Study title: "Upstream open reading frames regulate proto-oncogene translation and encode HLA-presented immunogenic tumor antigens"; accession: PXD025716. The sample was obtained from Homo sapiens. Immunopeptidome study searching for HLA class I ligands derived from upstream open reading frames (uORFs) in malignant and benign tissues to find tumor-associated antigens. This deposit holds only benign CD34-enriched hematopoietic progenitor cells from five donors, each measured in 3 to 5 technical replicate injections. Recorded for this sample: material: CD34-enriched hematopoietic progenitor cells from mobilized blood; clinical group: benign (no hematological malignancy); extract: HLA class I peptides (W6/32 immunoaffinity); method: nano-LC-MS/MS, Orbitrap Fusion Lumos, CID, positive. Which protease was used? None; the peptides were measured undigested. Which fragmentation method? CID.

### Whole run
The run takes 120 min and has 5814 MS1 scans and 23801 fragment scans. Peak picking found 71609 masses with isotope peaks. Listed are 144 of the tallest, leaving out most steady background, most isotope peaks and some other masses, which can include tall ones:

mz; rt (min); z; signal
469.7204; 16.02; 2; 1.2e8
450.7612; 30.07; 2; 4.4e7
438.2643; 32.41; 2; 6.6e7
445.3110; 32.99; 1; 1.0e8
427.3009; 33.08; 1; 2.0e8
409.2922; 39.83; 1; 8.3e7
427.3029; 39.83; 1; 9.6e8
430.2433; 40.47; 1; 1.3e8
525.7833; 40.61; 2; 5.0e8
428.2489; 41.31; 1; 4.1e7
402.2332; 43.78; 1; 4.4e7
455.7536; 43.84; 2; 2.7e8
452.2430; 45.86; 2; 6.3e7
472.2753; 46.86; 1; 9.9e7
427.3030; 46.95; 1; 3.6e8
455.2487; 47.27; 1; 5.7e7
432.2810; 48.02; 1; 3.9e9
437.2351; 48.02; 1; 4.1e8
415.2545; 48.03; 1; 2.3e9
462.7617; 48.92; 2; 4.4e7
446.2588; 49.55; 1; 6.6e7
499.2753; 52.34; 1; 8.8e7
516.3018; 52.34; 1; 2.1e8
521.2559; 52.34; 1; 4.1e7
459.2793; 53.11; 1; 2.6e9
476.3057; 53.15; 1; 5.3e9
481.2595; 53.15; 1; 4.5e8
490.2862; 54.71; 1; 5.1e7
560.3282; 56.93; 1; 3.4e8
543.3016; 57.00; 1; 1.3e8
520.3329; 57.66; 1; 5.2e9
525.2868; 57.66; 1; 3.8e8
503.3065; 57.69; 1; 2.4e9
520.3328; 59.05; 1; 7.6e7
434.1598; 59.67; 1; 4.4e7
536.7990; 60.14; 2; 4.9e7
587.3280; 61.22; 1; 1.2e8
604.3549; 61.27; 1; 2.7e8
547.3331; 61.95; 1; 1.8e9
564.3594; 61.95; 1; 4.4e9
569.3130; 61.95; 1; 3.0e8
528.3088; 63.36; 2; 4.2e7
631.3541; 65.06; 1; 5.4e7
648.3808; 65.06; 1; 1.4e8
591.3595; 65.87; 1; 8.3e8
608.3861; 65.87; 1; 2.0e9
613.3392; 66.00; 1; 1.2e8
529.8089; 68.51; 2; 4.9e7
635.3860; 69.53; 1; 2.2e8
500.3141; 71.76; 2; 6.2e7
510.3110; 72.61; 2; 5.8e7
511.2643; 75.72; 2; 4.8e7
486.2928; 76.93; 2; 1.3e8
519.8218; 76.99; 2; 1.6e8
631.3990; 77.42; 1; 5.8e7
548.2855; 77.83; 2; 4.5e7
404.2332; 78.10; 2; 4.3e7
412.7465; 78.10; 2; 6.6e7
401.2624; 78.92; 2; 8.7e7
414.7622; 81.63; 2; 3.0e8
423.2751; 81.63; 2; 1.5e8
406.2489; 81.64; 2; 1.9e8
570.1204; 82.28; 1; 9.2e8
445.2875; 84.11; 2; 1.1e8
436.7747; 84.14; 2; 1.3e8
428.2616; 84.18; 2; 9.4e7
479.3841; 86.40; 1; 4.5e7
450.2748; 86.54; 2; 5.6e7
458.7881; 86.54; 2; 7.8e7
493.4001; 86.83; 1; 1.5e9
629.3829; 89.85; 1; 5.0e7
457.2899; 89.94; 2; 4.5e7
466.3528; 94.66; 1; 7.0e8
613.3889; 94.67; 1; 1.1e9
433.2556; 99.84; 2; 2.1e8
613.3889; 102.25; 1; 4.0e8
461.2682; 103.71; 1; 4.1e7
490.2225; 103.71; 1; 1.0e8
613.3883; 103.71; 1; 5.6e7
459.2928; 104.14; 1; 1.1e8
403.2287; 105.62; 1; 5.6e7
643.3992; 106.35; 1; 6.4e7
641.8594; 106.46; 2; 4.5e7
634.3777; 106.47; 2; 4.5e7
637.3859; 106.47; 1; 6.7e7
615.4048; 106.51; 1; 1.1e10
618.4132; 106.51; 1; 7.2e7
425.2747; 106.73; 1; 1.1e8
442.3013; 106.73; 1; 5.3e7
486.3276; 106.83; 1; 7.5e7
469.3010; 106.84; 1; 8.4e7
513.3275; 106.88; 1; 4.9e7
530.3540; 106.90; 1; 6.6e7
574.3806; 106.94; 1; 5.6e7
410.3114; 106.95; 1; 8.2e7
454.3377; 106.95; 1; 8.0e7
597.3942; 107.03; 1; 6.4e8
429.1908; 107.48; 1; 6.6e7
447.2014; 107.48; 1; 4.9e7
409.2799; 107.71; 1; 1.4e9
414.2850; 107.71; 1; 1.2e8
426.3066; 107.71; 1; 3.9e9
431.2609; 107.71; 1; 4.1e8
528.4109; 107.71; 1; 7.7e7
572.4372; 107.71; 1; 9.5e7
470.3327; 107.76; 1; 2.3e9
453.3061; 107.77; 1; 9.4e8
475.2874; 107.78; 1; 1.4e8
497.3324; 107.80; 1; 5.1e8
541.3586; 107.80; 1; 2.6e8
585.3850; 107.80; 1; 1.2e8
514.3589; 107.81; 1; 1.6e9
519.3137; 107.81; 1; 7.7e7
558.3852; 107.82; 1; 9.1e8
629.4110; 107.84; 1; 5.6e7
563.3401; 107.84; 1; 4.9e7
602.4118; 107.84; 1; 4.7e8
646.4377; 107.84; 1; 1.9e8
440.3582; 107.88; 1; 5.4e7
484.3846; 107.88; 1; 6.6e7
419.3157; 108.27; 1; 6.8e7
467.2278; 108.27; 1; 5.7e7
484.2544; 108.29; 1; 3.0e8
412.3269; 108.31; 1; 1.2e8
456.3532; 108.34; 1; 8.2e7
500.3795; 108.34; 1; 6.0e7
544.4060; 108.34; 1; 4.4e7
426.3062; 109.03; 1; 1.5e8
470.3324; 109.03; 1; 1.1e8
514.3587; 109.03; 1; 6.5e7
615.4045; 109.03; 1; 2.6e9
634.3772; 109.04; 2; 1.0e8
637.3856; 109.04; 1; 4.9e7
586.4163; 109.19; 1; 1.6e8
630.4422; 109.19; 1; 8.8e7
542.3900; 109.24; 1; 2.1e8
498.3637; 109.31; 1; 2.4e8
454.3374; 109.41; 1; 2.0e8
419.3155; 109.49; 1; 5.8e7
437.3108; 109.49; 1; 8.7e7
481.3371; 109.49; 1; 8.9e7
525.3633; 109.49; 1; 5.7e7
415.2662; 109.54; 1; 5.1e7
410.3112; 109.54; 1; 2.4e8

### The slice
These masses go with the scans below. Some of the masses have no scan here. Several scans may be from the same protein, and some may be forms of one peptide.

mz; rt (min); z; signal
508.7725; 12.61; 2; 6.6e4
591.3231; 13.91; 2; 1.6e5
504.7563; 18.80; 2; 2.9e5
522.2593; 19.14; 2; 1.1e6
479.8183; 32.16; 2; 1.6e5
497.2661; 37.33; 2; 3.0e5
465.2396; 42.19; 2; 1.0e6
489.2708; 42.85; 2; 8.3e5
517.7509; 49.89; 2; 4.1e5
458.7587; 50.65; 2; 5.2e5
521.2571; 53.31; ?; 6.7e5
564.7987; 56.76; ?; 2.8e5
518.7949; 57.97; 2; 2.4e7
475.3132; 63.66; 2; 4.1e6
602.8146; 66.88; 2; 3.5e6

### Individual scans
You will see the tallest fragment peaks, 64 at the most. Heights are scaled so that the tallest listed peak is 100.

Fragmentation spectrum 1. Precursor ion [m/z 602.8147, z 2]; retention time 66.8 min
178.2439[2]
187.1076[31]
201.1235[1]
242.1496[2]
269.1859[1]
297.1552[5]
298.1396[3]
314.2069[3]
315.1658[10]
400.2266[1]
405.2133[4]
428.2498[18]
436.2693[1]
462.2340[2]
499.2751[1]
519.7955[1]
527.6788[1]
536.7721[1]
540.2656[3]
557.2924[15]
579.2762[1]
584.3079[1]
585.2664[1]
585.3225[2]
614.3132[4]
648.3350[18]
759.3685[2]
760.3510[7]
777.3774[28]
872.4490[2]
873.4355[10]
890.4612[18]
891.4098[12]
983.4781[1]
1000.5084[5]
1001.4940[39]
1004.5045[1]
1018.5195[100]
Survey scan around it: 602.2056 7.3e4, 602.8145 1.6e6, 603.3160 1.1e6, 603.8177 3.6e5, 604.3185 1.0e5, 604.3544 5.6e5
Shortlist:
1) SLLNEGYLQPA 99%
Source protein: Pleckstrin (PLEK, P08567)
Interpreted peaks:
  187.1076 y2
  201.1235 b2
  242.1496 int LQ
  297.1552 y3-H2O
  298.1396 y3-NH3
  314.2069 b3
  315.1658 y3
  405.2133 int YLQ
  428.2498 b4
  462.2340 int GYLQ
  540.2656 b5-NH3
  557.2924 b5
  614.3132 b6
  648.3350 y6
  759.3685 b7-H2O
  760.3510 b7-NH3
  777.3774 b7
  872.4490 b8-H2O
  873.4355 b8-NH3
  890.4612 b8
  1000.5084 b9-H2O
  1001.4940 b9-NH3
  1004.5045 y9
  1018.5195 b9

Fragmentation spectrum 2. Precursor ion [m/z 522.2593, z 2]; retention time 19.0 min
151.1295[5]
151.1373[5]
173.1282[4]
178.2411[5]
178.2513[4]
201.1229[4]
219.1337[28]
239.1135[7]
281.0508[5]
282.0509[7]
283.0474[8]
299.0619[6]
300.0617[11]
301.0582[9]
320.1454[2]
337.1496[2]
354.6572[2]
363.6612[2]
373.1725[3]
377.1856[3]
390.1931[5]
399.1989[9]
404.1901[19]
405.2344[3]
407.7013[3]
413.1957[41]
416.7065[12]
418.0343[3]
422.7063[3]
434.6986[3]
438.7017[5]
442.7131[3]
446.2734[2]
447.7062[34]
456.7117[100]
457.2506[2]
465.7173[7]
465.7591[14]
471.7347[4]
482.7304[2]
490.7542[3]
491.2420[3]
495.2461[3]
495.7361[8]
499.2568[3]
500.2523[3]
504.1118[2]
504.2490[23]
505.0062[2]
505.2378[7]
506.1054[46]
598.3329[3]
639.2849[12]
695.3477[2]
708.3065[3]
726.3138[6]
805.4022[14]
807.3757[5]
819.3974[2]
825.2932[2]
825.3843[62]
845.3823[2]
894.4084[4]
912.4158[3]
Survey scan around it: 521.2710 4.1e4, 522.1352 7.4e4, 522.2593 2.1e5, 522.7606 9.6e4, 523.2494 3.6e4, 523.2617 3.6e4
Shortlist:
1) THREDSVSL 99%
Source protein: Transcription factor 12 (TCF12, Q99081)
Interpreted peaks:
  201.1229 y2-H2O
  219.1337 y2
  239.1135 b2
  320.1454 b5^2+
  354.6572 b6-H2O^2+
  363.6612 b6^2+
  404.1901 b7-H2O^2+
  405.2344 y4
  413.1957 b7^2+
  447.7062 b8-H2O^2+
  456.7117 b8^2+
  471.7347 y8^2+
  639.2849 b5
  708.3065 b6-H2O
  726.3138 b6
  805.4022 y7
  807.3757 b7-H2O
  825.3843 b7
  894.4084 b8-H2O
  912.4158 b8

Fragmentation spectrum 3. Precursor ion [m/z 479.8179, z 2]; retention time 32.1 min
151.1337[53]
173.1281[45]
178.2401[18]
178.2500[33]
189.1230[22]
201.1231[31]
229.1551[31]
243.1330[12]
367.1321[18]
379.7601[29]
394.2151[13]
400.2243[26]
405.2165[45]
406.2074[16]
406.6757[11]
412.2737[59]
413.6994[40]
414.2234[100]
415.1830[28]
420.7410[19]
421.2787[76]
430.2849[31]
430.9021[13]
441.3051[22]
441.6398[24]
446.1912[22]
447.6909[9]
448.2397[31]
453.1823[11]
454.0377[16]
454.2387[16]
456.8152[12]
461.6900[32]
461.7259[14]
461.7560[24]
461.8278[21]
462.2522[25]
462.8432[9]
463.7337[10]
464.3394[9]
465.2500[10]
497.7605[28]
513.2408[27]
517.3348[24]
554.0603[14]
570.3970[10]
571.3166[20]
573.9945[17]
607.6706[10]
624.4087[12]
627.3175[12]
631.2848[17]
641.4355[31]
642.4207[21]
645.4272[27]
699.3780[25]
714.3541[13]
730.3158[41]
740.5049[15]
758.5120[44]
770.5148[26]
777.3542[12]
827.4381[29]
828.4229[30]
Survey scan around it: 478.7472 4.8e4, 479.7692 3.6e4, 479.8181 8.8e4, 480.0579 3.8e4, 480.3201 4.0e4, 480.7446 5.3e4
Shortlist:
1) SLLKTVKAV 99%
Source protein: Talin-1 (TLN1, Q9Y490) (or a close relative)
Interpreted peaks:
  173.1281 a2
  189.1230 y2
  201.1231 b2
  379.7601 y7^2+
  412.2737 b8-H2O^2+
  421.2787 b8^2+
  517.3348 y5
  624.4087 b6-H2O
  642.4207 b6
  645.4272 y6
  740.5049 y7-H2O
  758.5120 y7
  770.5148 b7

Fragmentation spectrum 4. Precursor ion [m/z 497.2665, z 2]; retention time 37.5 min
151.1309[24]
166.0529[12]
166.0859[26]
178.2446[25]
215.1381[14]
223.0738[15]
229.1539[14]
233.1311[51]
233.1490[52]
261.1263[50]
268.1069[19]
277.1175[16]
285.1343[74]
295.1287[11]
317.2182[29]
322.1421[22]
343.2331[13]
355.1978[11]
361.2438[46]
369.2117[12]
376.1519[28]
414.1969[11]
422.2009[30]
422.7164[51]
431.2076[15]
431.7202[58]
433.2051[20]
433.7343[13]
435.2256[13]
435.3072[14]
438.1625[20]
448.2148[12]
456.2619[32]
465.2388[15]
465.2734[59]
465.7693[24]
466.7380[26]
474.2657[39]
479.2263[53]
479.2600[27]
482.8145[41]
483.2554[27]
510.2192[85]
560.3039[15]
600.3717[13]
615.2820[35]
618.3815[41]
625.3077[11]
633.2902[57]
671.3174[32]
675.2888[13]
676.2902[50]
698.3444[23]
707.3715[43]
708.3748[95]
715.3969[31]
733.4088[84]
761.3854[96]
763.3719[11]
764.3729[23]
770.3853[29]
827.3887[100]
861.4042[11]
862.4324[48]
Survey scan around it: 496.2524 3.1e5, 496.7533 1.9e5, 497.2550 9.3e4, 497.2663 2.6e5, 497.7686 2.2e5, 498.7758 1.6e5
Shortlist:
1) M[Oxidation]LDGTVKTI 99%
Source protein: Talin-1 (TLN1, Q9Y490)
Interpreted peaks:
  215.1381 y2-H2O
  233.1311 a2
  233.1490 y2
  261.1263 b2
  343.2331 y3-H2O
  361.2438 y3
  376.1519 b3
  422.7164 b8-H2O^2+
  431.7202 b8^2+
  600.3717 y6-H2O
  615.2820 b6-H2O
  618.3815 y6
  633.2902 b6
  715.3969 y7-H2O
  733.4088 y7
  761.3854 b7
  862.4324 b8
Another precursor seems to contribute: FHFAGDGKL, 2+, precursor 496.25. Ions: b2 285.1343, y3 317.2182, y6 560.3039, b6 675.2888, y7 707.3715

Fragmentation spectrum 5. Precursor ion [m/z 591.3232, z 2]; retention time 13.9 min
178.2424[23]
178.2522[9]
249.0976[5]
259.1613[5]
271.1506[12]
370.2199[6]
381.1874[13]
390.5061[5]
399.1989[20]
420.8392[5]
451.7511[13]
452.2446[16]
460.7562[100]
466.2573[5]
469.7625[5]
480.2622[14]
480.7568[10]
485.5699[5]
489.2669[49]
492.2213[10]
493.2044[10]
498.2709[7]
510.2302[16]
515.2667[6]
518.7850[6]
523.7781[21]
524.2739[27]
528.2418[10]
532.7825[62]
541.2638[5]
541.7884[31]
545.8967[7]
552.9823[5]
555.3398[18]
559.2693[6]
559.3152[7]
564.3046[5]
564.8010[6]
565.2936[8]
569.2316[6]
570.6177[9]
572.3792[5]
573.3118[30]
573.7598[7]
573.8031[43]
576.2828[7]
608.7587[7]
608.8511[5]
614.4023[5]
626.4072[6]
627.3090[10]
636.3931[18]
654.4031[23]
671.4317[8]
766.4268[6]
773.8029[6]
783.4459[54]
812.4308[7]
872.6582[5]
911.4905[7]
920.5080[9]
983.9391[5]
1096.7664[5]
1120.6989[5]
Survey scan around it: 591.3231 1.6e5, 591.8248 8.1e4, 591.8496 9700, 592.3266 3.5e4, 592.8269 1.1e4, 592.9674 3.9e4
Shortlist:
1) NRVGKVEHGSV 99%
Source protein: Talin-1 (TLN1, Q9Y490)
Interpreted peaks:
  271.1506 b2
  370.2199 b3
  381.1874 y4-H2O
  399.1989 y4
  451.7511 b8-H2O^2+
  452.2446 b8-NH3^2+
  460.7562 b8^2+
  480.2622 b9-H2O^2+
  480.7568 b9-NH3^2+
  489.2669 b9^2+
  510.2302 y5-H2O
  523.7781 b10-H2O^2+
  524.2739 b10-NH3^2+
  528.2418 y5
  532.7825 b10^2+
  555.3398 b5
  626.4072 a6
  627.3090 y6
  636.3931 b6-H2O
  654.4031 b6
  766.4268 b7-NH3
  783.4459 b7
  812.4308 y8
  911.4905 y9
  920.5080 b8

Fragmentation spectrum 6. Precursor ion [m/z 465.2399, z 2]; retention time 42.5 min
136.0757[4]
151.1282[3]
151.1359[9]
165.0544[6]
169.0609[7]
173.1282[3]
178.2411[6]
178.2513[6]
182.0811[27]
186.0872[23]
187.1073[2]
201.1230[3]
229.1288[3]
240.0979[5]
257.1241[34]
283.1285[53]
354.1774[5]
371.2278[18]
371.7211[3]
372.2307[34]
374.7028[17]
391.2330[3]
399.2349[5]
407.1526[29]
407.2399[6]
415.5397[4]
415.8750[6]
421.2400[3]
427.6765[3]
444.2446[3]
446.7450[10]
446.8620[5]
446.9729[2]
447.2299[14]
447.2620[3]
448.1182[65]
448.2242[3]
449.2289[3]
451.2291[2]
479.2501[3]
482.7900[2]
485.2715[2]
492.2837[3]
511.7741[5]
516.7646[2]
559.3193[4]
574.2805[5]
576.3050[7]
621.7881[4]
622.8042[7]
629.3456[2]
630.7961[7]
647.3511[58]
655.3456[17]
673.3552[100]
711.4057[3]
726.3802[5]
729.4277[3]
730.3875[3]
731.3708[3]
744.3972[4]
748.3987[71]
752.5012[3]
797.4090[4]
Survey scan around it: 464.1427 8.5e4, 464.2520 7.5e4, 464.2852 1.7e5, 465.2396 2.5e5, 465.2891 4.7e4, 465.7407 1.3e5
Shortlist:
1) NAAPPPVTY 99%
Source protein: 5'-3' exoribonuclease 2 (XRN2, Q9H0D6)
Interpreted peaks:
  136.0757 Y immonium
  169.0609 b2-NH3
  173.1282 int VT-CO
  182.0811 y1
  186.0872 b2
  201.1230 int VT
  229.1288 a3
  240.0979 b3-NH3
  257.1241 b3
  283.1285 y2
  354.1774 b4
  391.2330 int PPPV
  451.2291 b5
  479.2501 y4
  492.2837 int PPPVT
  576.3050 y5
  629.3456 b7-H2O
  647.3511 b7
  655.3456 y6-H2O
  673.3552 y6
  726.3802 y7-H2O
  730.3875 b8-H2O
  731.3708 b8-NH3
  744.3972 y7
  748.3987 b8

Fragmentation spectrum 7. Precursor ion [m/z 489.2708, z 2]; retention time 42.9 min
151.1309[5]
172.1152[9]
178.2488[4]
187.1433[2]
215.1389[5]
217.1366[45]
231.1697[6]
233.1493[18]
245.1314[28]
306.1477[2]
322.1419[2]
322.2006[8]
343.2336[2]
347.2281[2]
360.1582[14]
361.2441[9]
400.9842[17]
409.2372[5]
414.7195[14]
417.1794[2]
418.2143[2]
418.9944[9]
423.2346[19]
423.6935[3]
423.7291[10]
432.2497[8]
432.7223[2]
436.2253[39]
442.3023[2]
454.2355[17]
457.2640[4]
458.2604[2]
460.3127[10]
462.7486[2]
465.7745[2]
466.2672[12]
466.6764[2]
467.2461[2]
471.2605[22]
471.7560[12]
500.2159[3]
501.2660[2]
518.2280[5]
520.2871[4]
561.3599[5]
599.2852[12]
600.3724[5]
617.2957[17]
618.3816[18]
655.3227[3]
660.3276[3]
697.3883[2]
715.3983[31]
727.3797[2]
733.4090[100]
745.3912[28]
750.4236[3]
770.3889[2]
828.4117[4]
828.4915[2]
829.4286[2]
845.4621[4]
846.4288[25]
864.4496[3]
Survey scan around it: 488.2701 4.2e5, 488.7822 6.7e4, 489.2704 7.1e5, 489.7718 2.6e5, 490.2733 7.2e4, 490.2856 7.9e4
Compared with scan 4, this peptide measures about 15.99 Da lighter. Recurring here: scan 4's y2, y3, y6 and y7. Moved by the same mass: scan 4's b2 to 245.1314, b3 to 360.1582, b6 to 617.2957, b7 to 745.3912.
Shortlist:
1) MLDGTVKTI 99%
Source protein: Talin-1 (TLN1, Q9Y490)
Interpreted peaks:
  215.1389 y2-H2O
  217.1366 a2
  233.1493 y2
  245.1314 b2
  343.2336 y3-H2O
  360.1582 b3
  361.2441 y3
  414.7195 b8-H2O^2+
  417.1794 b4
  442.3023 y4-H2O
  460.3127 y4
  500.2159 b5-H2O
  518.2280 b5
  561.3599 y5
  599.2852 b6-H2O
  600.3724 y6-H2O
  617.2957 b6
  618.3816 y6
  715.3983 y7-H2O
  727.3797 b7-H2O
  733.4090 y7
  745.3912 b7

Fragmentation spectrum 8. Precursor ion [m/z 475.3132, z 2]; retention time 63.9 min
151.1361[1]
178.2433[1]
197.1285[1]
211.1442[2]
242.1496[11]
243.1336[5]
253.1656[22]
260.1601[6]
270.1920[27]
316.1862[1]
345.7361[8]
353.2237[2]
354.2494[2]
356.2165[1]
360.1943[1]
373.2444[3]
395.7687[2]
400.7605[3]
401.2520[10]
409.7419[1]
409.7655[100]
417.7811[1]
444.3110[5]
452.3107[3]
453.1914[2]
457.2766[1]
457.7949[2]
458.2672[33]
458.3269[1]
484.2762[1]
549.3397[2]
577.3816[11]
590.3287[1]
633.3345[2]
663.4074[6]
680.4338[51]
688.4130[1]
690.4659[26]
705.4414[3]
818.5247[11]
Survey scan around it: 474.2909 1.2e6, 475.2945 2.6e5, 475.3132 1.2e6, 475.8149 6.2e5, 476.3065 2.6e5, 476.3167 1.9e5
Shortlist:
1) LRPPLLQL 99%
Source protein: Protein lyl-1 (LYL1, P12980)
Interpreted peaks:
  211.1442 int PL
  242.1496 y2-H2O
  243.1336 y2-NH3
  253.1656 b2-NH3
  260.1601 y2
  270.1920 b2
  345.7361 b6^2+
  356.2165 y3-NH3
  373.2444 y3
  400.7605 b7-H2O^2+
  401.2520 b7-NH3^2+
  409.7655 b7^2+
  549.3397 int PPLLQ
  577.3816 b5
  663.4074 y6-NH3
  680.4338 y6
  690.4659 b6
  818.5247 b7

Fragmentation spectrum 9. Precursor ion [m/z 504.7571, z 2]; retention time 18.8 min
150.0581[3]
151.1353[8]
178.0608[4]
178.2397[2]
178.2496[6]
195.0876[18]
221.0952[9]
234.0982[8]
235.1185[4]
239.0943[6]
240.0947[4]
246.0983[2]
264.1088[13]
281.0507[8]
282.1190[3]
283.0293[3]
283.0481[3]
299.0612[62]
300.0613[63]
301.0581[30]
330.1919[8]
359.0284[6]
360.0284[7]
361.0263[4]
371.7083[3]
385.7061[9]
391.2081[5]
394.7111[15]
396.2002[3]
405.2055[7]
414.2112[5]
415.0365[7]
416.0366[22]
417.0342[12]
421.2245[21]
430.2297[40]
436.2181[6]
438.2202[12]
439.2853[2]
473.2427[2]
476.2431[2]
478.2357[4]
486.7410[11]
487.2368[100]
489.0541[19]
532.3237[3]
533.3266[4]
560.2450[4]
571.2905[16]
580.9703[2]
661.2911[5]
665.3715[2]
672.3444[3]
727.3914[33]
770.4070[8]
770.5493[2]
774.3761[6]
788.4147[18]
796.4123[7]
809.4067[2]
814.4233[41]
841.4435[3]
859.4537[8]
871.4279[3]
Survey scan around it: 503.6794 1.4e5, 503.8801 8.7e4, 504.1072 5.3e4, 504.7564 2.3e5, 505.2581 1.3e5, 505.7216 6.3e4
Shortlist:
1) GHSRPPGVAM 99%
Source protein: Protein lyl-1 (LYL1, P12980)
Interpreted peaks:
  150.0581 y1
  195.0876 b2
  221.0952 y2
  264.1088 b3-H2O
  282.1190 b3
  385.7061 b8-H2O^2+
  394.7111 b8^2+
  421.2245 b9-H2O^2+
  430.2297 b9^2+
  438.2202 b4
  476.2431 y9^2+
  571.2905 y6
  727.3914 y7
  770.4070 b8-H2O
  788.4147 b8
  796.4123 y8-H2O
  814.4233 y8
  841.4435 b9-H2O
  859.4537 b9

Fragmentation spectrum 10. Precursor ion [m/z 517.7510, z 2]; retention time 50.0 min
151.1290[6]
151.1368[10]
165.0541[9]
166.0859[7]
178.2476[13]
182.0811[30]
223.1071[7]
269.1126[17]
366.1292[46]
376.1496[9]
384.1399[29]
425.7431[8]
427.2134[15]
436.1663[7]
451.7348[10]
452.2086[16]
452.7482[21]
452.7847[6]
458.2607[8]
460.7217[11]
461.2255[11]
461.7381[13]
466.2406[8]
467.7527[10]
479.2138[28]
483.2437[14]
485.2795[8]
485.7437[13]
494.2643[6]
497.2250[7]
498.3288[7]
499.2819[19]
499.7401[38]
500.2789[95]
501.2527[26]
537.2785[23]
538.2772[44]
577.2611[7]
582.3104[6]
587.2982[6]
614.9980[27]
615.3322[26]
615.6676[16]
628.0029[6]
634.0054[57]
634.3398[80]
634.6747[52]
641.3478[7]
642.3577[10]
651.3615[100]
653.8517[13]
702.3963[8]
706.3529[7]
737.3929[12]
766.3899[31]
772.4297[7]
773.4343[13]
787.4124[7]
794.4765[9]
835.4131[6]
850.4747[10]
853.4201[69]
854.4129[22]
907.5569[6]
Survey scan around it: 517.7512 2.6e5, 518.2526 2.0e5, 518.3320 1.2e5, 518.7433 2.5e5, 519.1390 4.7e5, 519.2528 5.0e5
Shortlist:
1) HVGPFIDSY 99%
Source protein: DNA-(apurinic or apyrimidinic site) endonuclease 2 (APEX2, Q9UBZ4)
Interpreted peaks:
  182.0811 y1
  269.1126 y2
  366.1292 y3-H2O
  384.1399 y3
  427.2134 b8^2+
  479.2138 y4-H2O
  497.2250 y4
  538.2772 b5
  651.3615 b6
  766.3899 b7
  835.4131 b8-H2O
  853.4201 b8

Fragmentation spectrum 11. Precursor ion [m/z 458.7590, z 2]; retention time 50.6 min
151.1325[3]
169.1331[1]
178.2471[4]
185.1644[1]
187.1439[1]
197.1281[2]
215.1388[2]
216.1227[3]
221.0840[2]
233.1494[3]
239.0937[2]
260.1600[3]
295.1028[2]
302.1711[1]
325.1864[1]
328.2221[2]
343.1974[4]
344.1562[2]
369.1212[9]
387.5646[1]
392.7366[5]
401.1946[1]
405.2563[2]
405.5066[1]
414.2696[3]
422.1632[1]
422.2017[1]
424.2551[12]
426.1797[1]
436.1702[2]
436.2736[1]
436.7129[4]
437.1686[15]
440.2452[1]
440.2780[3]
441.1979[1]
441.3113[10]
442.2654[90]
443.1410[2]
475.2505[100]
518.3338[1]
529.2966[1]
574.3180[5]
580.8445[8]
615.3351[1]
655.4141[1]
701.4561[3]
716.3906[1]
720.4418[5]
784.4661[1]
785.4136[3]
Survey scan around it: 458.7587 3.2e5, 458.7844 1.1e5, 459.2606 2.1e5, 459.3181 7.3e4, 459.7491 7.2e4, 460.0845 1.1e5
Shortlist:
1) SLAAVSQQL 99%
Source protein: Talin-1 (TLN1, Q9Y490)
Interpreted peaks:
  260.1600 y2
  325.1864 b4-H2O
  343.1974 b4
  344.1562 int SQQ
  414.2696 a5
  424.2551 b5-H2O
  442.2654 b5
  475.2505 y4
  529.2966 b6
  574.3180 y5
  716.3906 y7
  785.4136 b8

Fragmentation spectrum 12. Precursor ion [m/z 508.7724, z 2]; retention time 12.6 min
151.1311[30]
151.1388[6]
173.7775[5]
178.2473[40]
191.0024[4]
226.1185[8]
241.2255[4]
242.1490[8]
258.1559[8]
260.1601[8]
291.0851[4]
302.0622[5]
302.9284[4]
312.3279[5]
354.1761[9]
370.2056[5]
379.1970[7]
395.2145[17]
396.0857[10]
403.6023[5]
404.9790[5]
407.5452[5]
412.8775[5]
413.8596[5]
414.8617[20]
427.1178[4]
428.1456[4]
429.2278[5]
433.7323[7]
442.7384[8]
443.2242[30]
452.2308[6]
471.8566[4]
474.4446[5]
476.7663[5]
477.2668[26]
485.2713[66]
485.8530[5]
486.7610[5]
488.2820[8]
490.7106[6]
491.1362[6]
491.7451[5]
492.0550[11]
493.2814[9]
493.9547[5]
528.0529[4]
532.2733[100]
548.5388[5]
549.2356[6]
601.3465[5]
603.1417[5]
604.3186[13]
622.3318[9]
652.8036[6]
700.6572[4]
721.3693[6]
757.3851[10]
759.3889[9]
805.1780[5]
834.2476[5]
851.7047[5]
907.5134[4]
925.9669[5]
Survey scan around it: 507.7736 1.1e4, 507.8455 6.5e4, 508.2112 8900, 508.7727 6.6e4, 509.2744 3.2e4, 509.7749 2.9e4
Shortlist:
1) TRHHPQQL 99%
Source protein: Nuclear receptor corepressor 2 (NCOR2, Q9Y618)
Interpreted peaks:
  242.1490 y2-H2O
  258.1559 b2
  260.1601 y2
  354.1761 int PQQ
  370.2056 y3-H2O
  379.1970 b6^2+
  395.2145 b3
  443.2242 b7^2+
  485.2713 y4
  532.2733 b4
  622.3318 y5
  757.3851 b6
  759.3889 y6

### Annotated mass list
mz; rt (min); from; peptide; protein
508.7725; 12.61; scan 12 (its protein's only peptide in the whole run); TRHHPQQL; NCOR2 (rests on one peptide)
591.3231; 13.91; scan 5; NRVGKVEHGSV; TLN1
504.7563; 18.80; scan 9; GHSRPPGVAM; LYL1
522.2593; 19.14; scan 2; THREDSVSL; TCF12
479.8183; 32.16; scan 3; SLLKTVKAV; TLN1 (or a close relative)
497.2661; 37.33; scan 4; M[Oxidation]LDGTVKTI; TLN1
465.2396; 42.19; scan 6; NAAPPPVTY; XRN2
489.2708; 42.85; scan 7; MLDGTVKTI; TLN1
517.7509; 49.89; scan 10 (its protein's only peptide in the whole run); HVGPFIDSY; APEX2 (rests on one peptide)
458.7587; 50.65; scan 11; SLAAVSQQL; TLN1
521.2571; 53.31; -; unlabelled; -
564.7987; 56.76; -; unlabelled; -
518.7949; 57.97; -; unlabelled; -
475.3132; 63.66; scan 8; LRPPLLQL; LYL1
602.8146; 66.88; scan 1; SLLNEGYLQPA; PLEK

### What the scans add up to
- Scans 3, 4, 5, 7 and 11: 4 peptides of Talin-1 (TLN1, Q9Y490). These scans cover residues 92-100, 437-447, 1679-1687 and 2127-2135 of its 2541 residues. 1 of the peptides could also come from a close relative.
- Scans 8 and 9: 2 peptides of Protein lyl-1 (LYL1, P12980). These scans cover residues 66-75 and 83-90 of its 280 residues.